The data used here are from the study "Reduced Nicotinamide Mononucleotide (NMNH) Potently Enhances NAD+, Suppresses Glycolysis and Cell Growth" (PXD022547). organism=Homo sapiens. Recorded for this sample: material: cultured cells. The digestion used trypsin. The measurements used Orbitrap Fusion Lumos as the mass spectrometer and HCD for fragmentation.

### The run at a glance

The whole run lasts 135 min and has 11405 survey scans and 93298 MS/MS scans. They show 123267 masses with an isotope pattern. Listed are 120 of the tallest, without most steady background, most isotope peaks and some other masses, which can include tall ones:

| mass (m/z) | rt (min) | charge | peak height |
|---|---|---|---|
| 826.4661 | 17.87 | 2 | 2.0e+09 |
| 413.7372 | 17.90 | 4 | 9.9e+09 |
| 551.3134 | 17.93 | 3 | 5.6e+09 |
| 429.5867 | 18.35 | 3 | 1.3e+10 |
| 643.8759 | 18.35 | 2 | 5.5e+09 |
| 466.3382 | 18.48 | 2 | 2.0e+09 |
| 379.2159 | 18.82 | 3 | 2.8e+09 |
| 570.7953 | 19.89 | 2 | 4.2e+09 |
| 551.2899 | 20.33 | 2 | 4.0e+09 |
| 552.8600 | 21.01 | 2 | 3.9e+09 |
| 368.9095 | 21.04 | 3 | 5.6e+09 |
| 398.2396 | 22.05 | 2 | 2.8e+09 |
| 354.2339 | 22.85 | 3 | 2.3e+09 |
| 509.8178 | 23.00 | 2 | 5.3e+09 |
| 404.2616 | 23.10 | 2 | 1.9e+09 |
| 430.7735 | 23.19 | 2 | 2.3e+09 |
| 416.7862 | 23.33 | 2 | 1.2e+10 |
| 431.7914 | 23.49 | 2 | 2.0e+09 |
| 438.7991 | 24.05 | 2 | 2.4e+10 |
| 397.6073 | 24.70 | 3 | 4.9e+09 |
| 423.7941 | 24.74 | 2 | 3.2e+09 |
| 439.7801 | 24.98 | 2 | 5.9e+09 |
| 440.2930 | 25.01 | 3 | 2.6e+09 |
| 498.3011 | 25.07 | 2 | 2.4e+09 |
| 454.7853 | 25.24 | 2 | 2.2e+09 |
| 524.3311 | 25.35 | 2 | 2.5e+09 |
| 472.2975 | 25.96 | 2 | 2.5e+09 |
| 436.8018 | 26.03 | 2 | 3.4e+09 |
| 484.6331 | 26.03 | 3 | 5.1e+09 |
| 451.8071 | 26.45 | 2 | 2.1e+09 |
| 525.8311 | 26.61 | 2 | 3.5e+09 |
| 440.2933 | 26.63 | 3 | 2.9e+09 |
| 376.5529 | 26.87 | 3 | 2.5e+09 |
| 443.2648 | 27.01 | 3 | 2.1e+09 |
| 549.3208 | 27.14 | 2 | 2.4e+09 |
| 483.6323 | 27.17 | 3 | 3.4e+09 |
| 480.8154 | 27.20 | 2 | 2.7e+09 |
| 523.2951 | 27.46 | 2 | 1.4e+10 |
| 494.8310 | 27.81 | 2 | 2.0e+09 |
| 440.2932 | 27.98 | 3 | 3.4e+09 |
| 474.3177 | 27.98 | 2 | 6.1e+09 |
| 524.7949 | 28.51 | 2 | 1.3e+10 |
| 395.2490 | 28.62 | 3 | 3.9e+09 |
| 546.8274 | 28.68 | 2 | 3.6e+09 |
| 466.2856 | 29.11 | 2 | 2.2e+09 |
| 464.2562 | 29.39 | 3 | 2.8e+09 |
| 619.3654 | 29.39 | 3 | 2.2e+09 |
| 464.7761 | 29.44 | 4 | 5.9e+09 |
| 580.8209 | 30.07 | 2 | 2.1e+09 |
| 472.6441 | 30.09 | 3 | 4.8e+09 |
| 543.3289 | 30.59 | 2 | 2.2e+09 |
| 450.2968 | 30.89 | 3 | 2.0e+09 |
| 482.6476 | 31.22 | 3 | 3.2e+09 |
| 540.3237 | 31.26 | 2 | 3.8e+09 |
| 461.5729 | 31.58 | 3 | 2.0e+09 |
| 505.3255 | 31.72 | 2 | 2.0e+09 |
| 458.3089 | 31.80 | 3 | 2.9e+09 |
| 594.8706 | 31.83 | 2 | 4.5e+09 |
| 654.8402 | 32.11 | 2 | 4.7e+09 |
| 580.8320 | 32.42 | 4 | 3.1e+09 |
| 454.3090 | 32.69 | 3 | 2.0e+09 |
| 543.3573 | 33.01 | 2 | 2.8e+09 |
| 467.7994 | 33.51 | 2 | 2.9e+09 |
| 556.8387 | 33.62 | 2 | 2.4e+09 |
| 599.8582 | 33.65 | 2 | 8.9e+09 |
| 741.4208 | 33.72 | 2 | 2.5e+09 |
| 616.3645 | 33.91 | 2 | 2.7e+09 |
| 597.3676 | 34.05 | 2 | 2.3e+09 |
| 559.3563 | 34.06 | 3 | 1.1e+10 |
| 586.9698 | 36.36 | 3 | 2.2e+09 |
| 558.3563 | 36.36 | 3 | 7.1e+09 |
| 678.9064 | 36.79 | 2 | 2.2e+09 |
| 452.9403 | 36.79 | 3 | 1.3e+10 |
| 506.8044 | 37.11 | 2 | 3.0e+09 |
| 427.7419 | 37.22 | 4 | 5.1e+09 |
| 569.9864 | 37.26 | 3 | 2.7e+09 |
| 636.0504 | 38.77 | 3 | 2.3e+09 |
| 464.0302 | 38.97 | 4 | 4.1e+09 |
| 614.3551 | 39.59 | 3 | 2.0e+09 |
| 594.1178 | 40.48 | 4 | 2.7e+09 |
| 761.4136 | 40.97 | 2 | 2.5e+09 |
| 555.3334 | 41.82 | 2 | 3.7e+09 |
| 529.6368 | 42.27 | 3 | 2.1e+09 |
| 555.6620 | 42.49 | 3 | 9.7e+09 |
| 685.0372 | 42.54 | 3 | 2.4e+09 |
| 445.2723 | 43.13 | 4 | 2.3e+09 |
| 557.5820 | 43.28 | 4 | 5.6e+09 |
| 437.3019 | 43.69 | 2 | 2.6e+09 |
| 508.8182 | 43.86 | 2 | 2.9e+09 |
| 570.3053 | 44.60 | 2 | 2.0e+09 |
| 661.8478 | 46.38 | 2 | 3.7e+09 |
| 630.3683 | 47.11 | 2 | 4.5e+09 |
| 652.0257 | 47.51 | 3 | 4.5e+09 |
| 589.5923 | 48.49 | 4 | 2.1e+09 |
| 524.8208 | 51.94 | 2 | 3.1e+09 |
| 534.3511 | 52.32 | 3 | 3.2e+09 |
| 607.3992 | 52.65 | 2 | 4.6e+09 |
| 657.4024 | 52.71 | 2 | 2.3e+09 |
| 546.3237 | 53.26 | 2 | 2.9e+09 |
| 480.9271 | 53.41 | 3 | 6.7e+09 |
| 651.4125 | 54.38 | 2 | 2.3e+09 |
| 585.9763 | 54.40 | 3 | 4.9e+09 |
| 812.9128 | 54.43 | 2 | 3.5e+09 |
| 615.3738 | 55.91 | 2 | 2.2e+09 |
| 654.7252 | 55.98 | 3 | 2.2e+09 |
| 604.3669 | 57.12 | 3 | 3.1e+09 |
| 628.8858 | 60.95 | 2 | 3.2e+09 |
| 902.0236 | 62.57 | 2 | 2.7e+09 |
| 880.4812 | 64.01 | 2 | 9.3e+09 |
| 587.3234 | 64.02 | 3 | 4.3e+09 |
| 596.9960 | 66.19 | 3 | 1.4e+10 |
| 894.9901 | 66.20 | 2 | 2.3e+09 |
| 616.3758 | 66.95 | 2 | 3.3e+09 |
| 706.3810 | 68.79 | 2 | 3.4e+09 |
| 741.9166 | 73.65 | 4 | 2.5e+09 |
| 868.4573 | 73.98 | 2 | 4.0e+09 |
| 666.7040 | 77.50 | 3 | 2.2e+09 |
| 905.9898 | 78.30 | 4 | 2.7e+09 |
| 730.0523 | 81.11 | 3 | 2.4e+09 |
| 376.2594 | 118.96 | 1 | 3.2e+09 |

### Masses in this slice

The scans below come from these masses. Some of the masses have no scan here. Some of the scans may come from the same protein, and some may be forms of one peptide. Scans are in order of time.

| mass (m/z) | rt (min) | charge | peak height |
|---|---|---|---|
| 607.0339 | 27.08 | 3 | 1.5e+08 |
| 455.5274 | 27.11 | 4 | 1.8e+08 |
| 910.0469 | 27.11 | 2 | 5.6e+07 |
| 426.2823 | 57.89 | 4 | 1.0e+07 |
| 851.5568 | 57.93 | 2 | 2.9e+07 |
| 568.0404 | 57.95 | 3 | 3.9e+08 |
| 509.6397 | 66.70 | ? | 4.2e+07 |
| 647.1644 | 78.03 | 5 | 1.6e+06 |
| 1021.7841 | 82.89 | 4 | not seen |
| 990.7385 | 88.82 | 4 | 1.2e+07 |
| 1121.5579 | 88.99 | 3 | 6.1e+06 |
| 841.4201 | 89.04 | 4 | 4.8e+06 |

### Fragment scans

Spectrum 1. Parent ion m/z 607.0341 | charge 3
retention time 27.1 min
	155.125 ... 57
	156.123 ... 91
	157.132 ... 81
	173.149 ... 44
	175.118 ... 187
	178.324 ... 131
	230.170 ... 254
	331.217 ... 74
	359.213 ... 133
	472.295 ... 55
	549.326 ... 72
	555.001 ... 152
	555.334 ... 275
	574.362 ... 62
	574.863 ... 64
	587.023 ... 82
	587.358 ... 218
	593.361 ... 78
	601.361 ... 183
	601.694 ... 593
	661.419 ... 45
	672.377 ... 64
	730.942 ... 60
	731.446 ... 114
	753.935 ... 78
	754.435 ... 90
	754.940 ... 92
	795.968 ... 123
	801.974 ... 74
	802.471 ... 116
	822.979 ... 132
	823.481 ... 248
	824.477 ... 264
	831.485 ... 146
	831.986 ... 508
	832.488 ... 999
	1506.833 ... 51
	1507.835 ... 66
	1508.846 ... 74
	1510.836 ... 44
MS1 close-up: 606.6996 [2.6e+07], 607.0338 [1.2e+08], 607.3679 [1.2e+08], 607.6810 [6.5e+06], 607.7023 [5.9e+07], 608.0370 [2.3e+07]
Interpreted peaks:
* 175.118 = y1
* 661.419 = y3
* 331.217 = y3 2+
* 574.362 = y5 2+
* 730.942 = y8 2+
* 359.213 = b1
* 472.295 = b2
* 672.377 = b4
* 822.979 = b8 2+
* 601.361 = prec-NH3 3+
* 230.170 = cleaved tag
* 574.863 = y5 2+ iso1
* 823.481 = b8 2+ iso1
Sequences that fit: {"[+229.1629]-EIAEK[+229.1629]EK[+229.1629]ER": "confident"}

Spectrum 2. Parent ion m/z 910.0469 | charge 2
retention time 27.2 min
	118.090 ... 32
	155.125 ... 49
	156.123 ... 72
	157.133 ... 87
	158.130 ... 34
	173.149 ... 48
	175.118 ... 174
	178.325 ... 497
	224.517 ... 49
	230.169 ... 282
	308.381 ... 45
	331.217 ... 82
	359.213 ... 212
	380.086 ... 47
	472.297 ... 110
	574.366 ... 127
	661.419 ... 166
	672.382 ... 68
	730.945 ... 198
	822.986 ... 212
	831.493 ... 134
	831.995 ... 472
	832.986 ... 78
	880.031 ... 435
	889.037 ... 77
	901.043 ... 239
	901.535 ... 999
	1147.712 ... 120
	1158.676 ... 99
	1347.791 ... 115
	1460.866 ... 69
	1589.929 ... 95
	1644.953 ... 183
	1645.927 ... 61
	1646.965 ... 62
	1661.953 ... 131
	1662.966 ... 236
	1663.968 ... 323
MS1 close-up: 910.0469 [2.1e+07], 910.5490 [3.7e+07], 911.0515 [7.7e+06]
The same neutral mass as scan 1, in a different charge state and at about the same time. Shared peaks include that scan's b1, b2, b4, b8 2+, y1, y3, y5 2+ and y8 2+.
Interpreted peaks:
* 175.118 = y1
* 661.419 = y3
* 1147.712 = y5
* 574.366 = y5 2+
* 1347.791 = y7
* 1460.866 = y8
* 730.945 = y8 2+
* 359.213 = b1
* 472.297 = b2
* 672.382 = b4
* 1158.676 = b6
* 1644.953 = b8
* 822.986 = b8 2+
* 331.217 = a1
* 901.043 = prec-H2O 2+
* 901.535 = prec-NH3 2+
* 230.169 = cleaved tag
Sequences that fit: {"[+229.1629]-EIAEK[+229.1629]EK[+229.1629]ER": "confident"}

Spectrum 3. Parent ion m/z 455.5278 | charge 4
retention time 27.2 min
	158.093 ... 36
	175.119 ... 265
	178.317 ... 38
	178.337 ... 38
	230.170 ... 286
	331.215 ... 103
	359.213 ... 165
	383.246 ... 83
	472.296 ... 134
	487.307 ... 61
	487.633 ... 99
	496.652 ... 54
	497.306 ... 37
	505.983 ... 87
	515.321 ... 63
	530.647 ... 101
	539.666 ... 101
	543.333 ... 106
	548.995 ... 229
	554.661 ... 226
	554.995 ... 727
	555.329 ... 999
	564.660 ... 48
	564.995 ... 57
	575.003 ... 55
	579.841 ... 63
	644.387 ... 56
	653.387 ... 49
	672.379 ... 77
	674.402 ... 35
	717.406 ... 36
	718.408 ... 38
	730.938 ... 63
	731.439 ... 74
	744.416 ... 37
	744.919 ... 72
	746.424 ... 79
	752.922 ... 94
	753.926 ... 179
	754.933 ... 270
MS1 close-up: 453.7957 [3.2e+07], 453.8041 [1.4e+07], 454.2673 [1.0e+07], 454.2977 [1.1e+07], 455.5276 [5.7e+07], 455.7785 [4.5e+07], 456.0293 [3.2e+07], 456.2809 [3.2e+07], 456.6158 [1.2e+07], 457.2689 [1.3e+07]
Same neutral mass as scan 1, at another charge and at about the same time. The peaks in common include that scan's b1, b2, b4, y1, y3 2+ and y8 2+.
Interpreted peaks:
* 175.119 = y1
* 331.215 = y3 2+
* 383.246 = y5 3+
* 674.402 = y7 2+
* 730.938 = y8 2+
* 487.633 = y8 3+
* 359.213 = b1
* 472.296 = b2
* 543.333 = b3
* 672.379 = b4
* 515.321 = b5 2+
* 579.841 = b6 2+
* 505.983 = b7 3+
* 548.995 = b8 3+
* 158.093 = y1-NH3
* 644.387 = y3-NH3
* 230.170 = cleaved tag
* 731.439 = y8 2+ iso1
Sequences that fit: {"[+229.1629]-EIAEK[+229.1629]EK[+229.1629]ER": "confident"}

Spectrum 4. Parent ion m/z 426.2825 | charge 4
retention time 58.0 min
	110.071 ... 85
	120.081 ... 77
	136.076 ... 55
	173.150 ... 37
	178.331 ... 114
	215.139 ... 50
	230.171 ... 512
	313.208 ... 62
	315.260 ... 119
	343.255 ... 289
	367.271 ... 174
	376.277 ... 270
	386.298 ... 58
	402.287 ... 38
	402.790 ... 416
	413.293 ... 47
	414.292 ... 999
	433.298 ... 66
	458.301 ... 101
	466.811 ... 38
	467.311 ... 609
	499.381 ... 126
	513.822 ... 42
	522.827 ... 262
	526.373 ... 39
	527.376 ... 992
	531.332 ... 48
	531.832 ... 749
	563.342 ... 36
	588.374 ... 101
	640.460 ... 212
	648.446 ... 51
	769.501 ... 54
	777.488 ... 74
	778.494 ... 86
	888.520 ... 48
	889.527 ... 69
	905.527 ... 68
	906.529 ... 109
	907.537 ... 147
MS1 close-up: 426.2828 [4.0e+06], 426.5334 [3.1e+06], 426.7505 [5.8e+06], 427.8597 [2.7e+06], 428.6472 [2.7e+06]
Interpreted peaks:
* 376.277 = y1
* 367.271 = y2 2+
* 402.790 = y3 2+
* 467.311 = y4 2+
* 531.832 = y5 2+
* 588.374 = y6 2+
* 343.255 = b1
* 414.292 = b2
* 527.376 = b3
* 640.460 = b4
* 769.501 = b5
* 458.301 = y4-H2O 2+
* 522.827 = y5-H2O 2+
* 315.260 = a1
* 386.298 = a2
* 499.381 = a3
* 230.171 = cleaved tag
Sequences that fit: {"[+229.1629]-IALLEEAK[+229.1629]K[+229.1629]": "confident"}

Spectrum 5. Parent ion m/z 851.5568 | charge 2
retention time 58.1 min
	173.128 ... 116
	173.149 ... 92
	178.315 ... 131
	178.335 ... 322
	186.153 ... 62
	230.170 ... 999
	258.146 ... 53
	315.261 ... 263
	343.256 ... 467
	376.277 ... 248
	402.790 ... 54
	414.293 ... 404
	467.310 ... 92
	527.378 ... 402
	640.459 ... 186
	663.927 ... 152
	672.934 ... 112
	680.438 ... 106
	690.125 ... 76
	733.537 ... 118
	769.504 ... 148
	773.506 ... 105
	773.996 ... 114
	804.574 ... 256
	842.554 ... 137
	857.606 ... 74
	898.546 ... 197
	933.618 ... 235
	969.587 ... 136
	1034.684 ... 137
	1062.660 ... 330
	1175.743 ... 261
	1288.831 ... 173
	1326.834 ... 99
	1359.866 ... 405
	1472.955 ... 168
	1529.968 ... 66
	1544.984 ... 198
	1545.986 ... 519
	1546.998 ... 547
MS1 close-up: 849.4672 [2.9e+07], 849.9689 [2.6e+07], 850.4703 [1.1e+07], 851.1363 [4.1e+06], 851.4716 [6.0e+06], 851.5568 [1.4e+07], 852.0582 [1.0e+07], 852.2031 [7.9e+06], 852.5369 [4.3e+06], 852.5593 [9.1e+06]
Same neutral mass as scan 4, at another charge and at about the same time. Shared peaks include scan 4's b1, b2, b3, b4, b5, y1 and y4 2+.
Interpreted peaks:
* 376.277 = y1
* 733.537 = y2
* 804.574 = y3
* 933.618 = y4
* 467.310 = y4 2+
* 1062.660 = y5
* 1175.743 = y6
* 1288.831 = y7
* 1359.866 = y8
* 680.438 = y8 2+
* 343.256 = b1
* 414.293 = b2
* 527.378 = b3
* 640.459 = b4
* 769.504 = b5
* 898.546 = b6
* 969.587 = b7
* 1326.834 = b8
* 663.927 = b8 2+
* 315.261 = a1
* 842.554 = prec-H2O 2+
* 230.170 = cleaved tag
Sequences that fit: {"[+229.1629]-IALLEEAK[+229.1629]K[+229.1629]": "confident"}

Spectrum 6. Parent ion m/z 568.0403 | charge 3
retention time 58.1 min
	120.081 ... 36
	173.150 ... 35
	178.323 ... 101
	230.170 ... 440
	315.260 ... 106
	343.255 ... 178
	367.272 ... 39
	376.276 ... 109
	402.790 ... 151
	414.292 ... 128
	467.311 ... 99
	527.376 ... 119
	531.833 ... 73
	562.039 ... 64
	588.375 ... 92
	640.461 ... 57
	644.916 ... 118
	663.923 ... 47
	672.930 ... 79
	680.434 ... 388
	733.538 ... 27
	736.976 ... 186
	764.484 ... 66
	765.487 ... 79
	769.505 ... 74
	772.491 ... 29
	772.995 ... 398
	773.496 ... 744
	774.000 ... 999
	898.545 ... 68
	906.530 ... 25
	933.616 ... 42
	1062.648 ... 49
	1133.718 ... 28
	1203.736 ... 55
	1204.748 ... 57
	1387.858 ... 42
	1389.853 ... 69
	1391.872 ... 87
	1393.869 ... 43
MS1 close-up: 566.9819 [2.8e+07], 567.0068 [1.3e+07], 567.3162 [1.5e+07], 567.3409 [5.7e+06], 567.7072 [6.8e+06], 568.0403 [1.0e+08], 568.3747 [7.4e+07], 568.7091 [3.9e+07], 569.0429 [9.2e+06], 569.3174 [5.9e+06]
Same neutral mass as scan 5, in a different charge state and at about the same time. Shared peaks include that scan's b6, b8 2+, y1, y2, y4, y4 2+, y5 and y8 2+.
Interpreted peaks:
* 376.276 = y1
* 733.538 = y2
* 367.272 = y2 2+
* 402.790 = y3 2+
* 933.616 = y4
* 467.311 = y4 2+
* 1062.648 = y5
* 531.833 = y5 2+
* 588.375 = y6 2+
* 644.916 = y7 2+
* 680.434 = y8 2+
* 343.255 = b1
* 414.292 = b2
* 527.376 = b3
* 640.461 = b4
* 769.505 = b5
* 898.545 = b6
* 663.923 = b8 2+
* 315.260 = a1
* 562.039 = prec-H2O 3+
* 230.170 = cleaved tag
Sequences that fit: {"[+229.1629]-IALLEEAK[+229.1629]K[+229.1629]": "confident"}

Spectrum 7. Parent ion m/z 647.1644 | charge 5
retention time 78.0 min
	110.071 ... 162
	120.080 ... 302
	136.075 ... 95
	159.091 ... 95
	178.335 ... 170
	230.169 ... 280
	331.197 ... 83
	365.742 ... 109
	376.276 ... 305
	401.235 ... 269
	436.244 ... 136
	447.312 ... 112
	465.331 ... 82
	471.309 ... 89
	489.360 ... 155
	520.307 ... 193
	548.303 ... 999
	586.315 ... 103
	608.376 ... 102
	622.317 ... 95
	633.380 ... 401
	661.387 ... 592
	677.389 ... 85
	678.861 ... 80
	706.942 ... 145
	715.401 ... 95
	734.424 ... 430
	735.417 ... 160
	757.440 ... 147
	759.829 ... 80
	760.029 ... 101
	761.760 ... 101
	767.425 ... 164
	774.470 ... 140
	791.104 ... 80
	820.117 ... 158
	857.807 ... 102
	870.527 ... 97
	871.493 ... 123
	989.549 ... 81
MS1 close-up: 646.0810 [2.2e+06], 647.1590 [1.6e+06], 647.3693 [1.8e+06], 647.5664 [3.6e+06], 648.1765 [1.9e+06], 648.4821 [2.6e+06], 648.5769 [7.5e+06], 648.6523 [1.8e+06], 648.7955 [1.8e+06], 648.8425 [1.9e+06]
Interpreted peaks:
* 376.276 = y1
* 447.312 = y2
* 633.380 = y4
* 734.424 = y5
* 436.244 = y6 2+
* 622.317 = y9 2+
* 678.861 = y10 2+
* 715.401 = y15 3+
* 767.425 = y17 3+
* 791.104 = y18 3+
* 820.117 = y19 3+
* 857.807 = y20 3+
* 401.235 = b2
* 548.303 = b3
* 661.387 = b4
* 774.470 = b5
* 757.440 = b5-NH3
* 520.307 = a3
* 110.071 = H immonium
* 120.080 = F immonium
* 159.091 = W immonium
* 230.169 = cleaved tag
Sequences that fit: {"[+229.1629]-GNFILSAGVDK[+229.1629]TTIIWDAHTGEAK[+229.1629]": "confident"}

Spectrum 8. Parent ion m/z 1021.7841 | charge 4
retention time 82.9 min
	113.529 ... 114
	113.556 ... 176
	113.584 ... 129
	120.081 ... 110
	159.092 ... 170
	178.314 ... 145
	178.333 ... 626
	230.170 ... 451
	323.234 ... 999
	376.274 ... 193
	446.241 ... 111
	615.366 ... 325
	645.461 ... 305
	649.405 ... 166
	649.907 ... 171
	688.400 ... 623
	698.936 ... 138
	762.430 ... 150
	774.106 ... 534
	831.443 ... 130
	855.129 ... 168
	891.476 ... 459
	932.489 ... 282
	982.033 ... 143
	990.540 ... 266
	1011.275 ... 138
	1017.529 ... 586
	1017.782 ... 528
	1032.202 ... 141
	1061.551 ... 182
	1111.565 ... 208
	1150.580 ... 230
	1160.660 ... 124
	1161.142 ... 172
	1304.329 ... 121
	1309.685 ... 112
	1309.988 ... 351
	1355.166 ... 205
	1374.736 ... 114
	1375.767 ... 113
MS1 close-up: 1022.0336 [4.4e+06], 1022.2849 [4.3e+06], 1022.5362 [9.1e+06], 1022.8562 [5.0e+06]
Interpreted peaks:
* 376.274 = y1
* 645.461 = y3
* 323.234 = y3 2+
* 1375.767 = y10
* 688.400 = y10 2+
* 932.489 = y16 2+
* 982.033 = y17 2+
* 1160.660 = y18 2+
* 774.106 = y18 3+
* 831.443 = y20 3+
* 855.129 = y21 3+
* 1374.736 = y23 2+
* 1032.202 = y25 3+
* 615.366 = b5
* 762.430 = b6
* 891.476 = b7
* 990.540 = b8
* 1150.580 = b9
* 1061.551 = b16 2+
* 1355.166 = b23 2+
* 1017.529 = prec-NH3 4+
* 120.081 = F immonium
* 159.092 = W immonium
* 230.170 = cleaved tag
* 1017.782 = prec-NH3 4+ iso1
Sequences that fit: {"[+229.1629]-GTGGIFEVC[+57.0215]WNAAGDK[+229.1629]VGASASDGSVC[+57.0215]VLDLRK[+229.1629]": "probable"}

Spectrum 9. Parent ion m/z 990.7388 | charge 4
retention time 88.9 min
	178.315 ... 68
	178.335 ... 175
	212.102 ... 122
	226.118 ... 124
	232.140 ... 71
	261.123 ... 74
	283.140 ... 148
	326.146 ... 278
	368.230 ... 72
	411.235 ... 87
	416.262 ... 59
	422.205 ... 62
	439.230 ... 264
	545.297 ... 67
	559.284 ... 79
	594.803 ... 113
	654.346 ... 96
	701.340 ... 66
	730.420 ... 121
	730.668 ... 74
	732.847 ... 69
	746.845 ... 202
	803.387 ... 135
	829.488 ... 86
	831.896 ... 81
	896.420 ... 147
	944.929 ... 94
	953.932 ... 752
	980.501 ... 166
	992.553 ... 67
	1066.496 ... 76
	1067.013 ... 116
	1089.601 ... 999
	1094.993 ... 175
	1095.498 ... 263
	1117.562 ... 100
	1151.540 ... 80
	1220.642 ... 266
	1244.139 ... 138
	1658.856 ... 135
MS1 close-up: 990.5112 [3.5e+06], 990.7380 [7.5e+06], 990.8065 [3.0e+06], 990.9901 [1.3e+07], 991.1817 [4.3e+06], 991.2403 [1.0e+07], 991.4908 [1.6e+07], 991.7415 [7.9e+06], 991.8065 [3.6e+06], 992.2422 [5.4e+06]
Interpreted peaks:
* 232.140 = y2
* 416.262 = y4
* 730.420 = y7
* 829.488 = y8
* 992.553 = y9
* 1089.601 = y10
* 1220.642 = y11
* 1658.856 = y15
* 654.346 = b3
* 980.501 = b7
* 1117.562 = b8
* 559.284 = b8 2+
* 594.803 = b9 2+
* 746.845 = b12 2+
* 803.387 = b13 2+
* 831.896 = b14 2+
* 896.420 = b15 2+
* 953.932 = b16 2+
* 1066.496 = b18 2+
* 1094.993 = b19 2+
* 1151.540 = b20 2+
* 944.929 = b16-H2O 2+
* 212.102 = int(NP)
* 226.118 = int(PQ)
* 261.123 = int(PY)
* 283.140 = int(PQG)
* 326.146 = int(PNN)
* 439.230 = int(IPNN)
* 1095.498 = b19 2+ iso1
Sequences that fit: {"[+229.1629]-YFNPTGAHASGC[+57.0215]IGEDPQGIPNNLMPYVSQVAIGR": "confident"}

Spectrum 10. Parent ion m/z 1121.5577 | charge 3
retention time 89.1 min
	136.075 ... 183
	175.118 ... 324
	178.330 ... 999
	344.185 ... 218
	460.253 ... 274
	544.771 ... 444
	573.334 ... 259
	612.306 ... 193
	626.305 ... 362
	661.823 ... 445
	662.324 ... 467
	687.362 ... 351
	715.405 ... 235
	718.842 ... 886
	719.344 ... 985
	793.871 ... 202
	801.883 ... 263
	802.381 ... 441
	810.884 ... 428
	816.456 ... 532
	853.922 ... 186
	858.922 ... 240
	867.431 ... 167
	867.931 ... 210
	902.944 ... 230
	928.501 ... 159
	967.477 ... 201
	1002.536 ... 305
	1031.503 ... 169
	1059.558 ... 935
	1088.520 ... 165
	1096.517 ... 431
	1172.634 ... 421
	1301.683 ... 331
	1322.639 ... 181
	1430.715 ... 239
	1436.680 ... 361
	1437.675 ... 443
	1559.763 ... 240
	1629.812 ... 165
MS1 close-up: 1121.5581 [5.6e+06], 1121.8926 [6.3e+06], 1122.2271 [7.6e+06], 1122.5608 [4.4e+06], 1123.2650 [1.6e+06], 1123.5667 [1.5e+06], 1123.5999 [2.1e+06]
Interpreted peaks:
* 175.118 = y1
* 460.253 = y4
* 573.334 = y5
* 715.405 = y7
* 816.456 = y8
* 1002.536 = y9
* 1059.558 = y10
* 1172.634 = y11
* 1301.683 = y12
* 1430.715 = y13
* 1629.812 = y15
* 687.362 = b4
* 344.185 = b4 2+
* 928.501 = b7
* 1088.520 = b8
* 544.771 = b8 2+
* 626.305 = b9 2+
* 1322.639 = b10
* 661.823 = b10 2+
* 1436.680 = b11
* 718.842 = b11 2+
* 810.884 = b13 2+
* 867.431 = b14 2+
* 902.944 = b15 2+
* 1031.503 = b17 2+
* 801.883 = b13-H2O 2+
* 802.381 = b13-NH3 2+
* 858.922 = b14-NH3 2+
* 136.075 = Y immonium
* 662.324 = b10 2+ iso1
* 719.344 = b11 2+ iso1
* 867.931 = b14 2+ iso1
* 1437.675 = b11 iso1
Sequences that fit: {"[+229.1629]-REGDVAAC[+57.0215]YANPSLAQEELGWTAALGLDR": "confident"}

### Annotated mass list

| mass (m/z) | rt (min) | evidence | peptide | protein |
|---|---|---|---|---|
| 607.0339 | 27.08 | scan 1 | [+229.1629]-EIAEK[+229.1629]EK[+229.1629]ER | RDX |
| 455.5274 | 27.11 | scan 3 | [+229.1629]-EIAEK[+229.1629]EK[+229.1629]ER | RDX |
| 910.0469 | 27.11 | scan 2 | [+229.1629]-EIAEK[+229.1629]EK[+229.1629]ER | RDX |
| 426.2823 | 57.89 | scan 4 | [+229.1629]-IALLEEAK[+229.1629]K[+229.1629] | RDX |
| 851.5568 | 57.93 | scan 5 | [+229.1629]-IALLEEAK[+229.1629]K[+229.1629] | RDX |
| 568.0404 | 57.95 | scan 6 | [+229.1629]-IALLEEAK[+229.1629]K[+229.1629] | RDX |
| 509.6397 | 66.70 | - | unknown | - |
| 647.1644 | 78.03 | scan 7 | [+229.1629]-GNFILSAGVDK[+229.1629]TTIIWDAHTGEAK[+229.1629] | TBL1XR1 |
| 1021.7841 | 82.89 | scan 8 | [+229.1629]-GTGGIFEVC[+57.0215]WNAAGDK[+229.1629]VGASASDGSVC[+57.0215]VLDLRK[+229.1629] | TBL1XR1 |
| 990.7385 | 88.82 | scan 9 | [+229.1629]-YFNPTGAHASGC[+57.0215]IGEDPQGIPNNLMPYVSQVAIGR | GALE |
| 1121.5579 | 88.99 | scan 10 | [+229.1629]-REGDVAAC[+57.0215]YANPSLAQEELGWTAALGLDR | GALE |
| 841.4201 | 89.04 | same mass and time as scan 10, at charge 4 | [+229.1629]-REGDVAAC[+57.0215]YANPSLAQEELGWTAALGLDR | GALE |

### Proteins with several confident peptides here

- Scans 1, 2, 3, 4, 5 and 6: 2 peptides of Radixin (RDX, P35241). These scans cover residues 331-339 and 428-436 of its 583 residues.
- Scans 7 and 8: 2 peptides of F-box-like/WD repeat-containing protein TBL1XR1 (TBL1XR1, Q9BZK7). These scans cover residues 278-301 and 482-514 of its 514 residues.
- Scans 9 and 10: 2 peptides of UDP-glucose 4-epimerase (GALE, Q14376). These scans cover residues 185-219 and 300-328 of its 348 residues.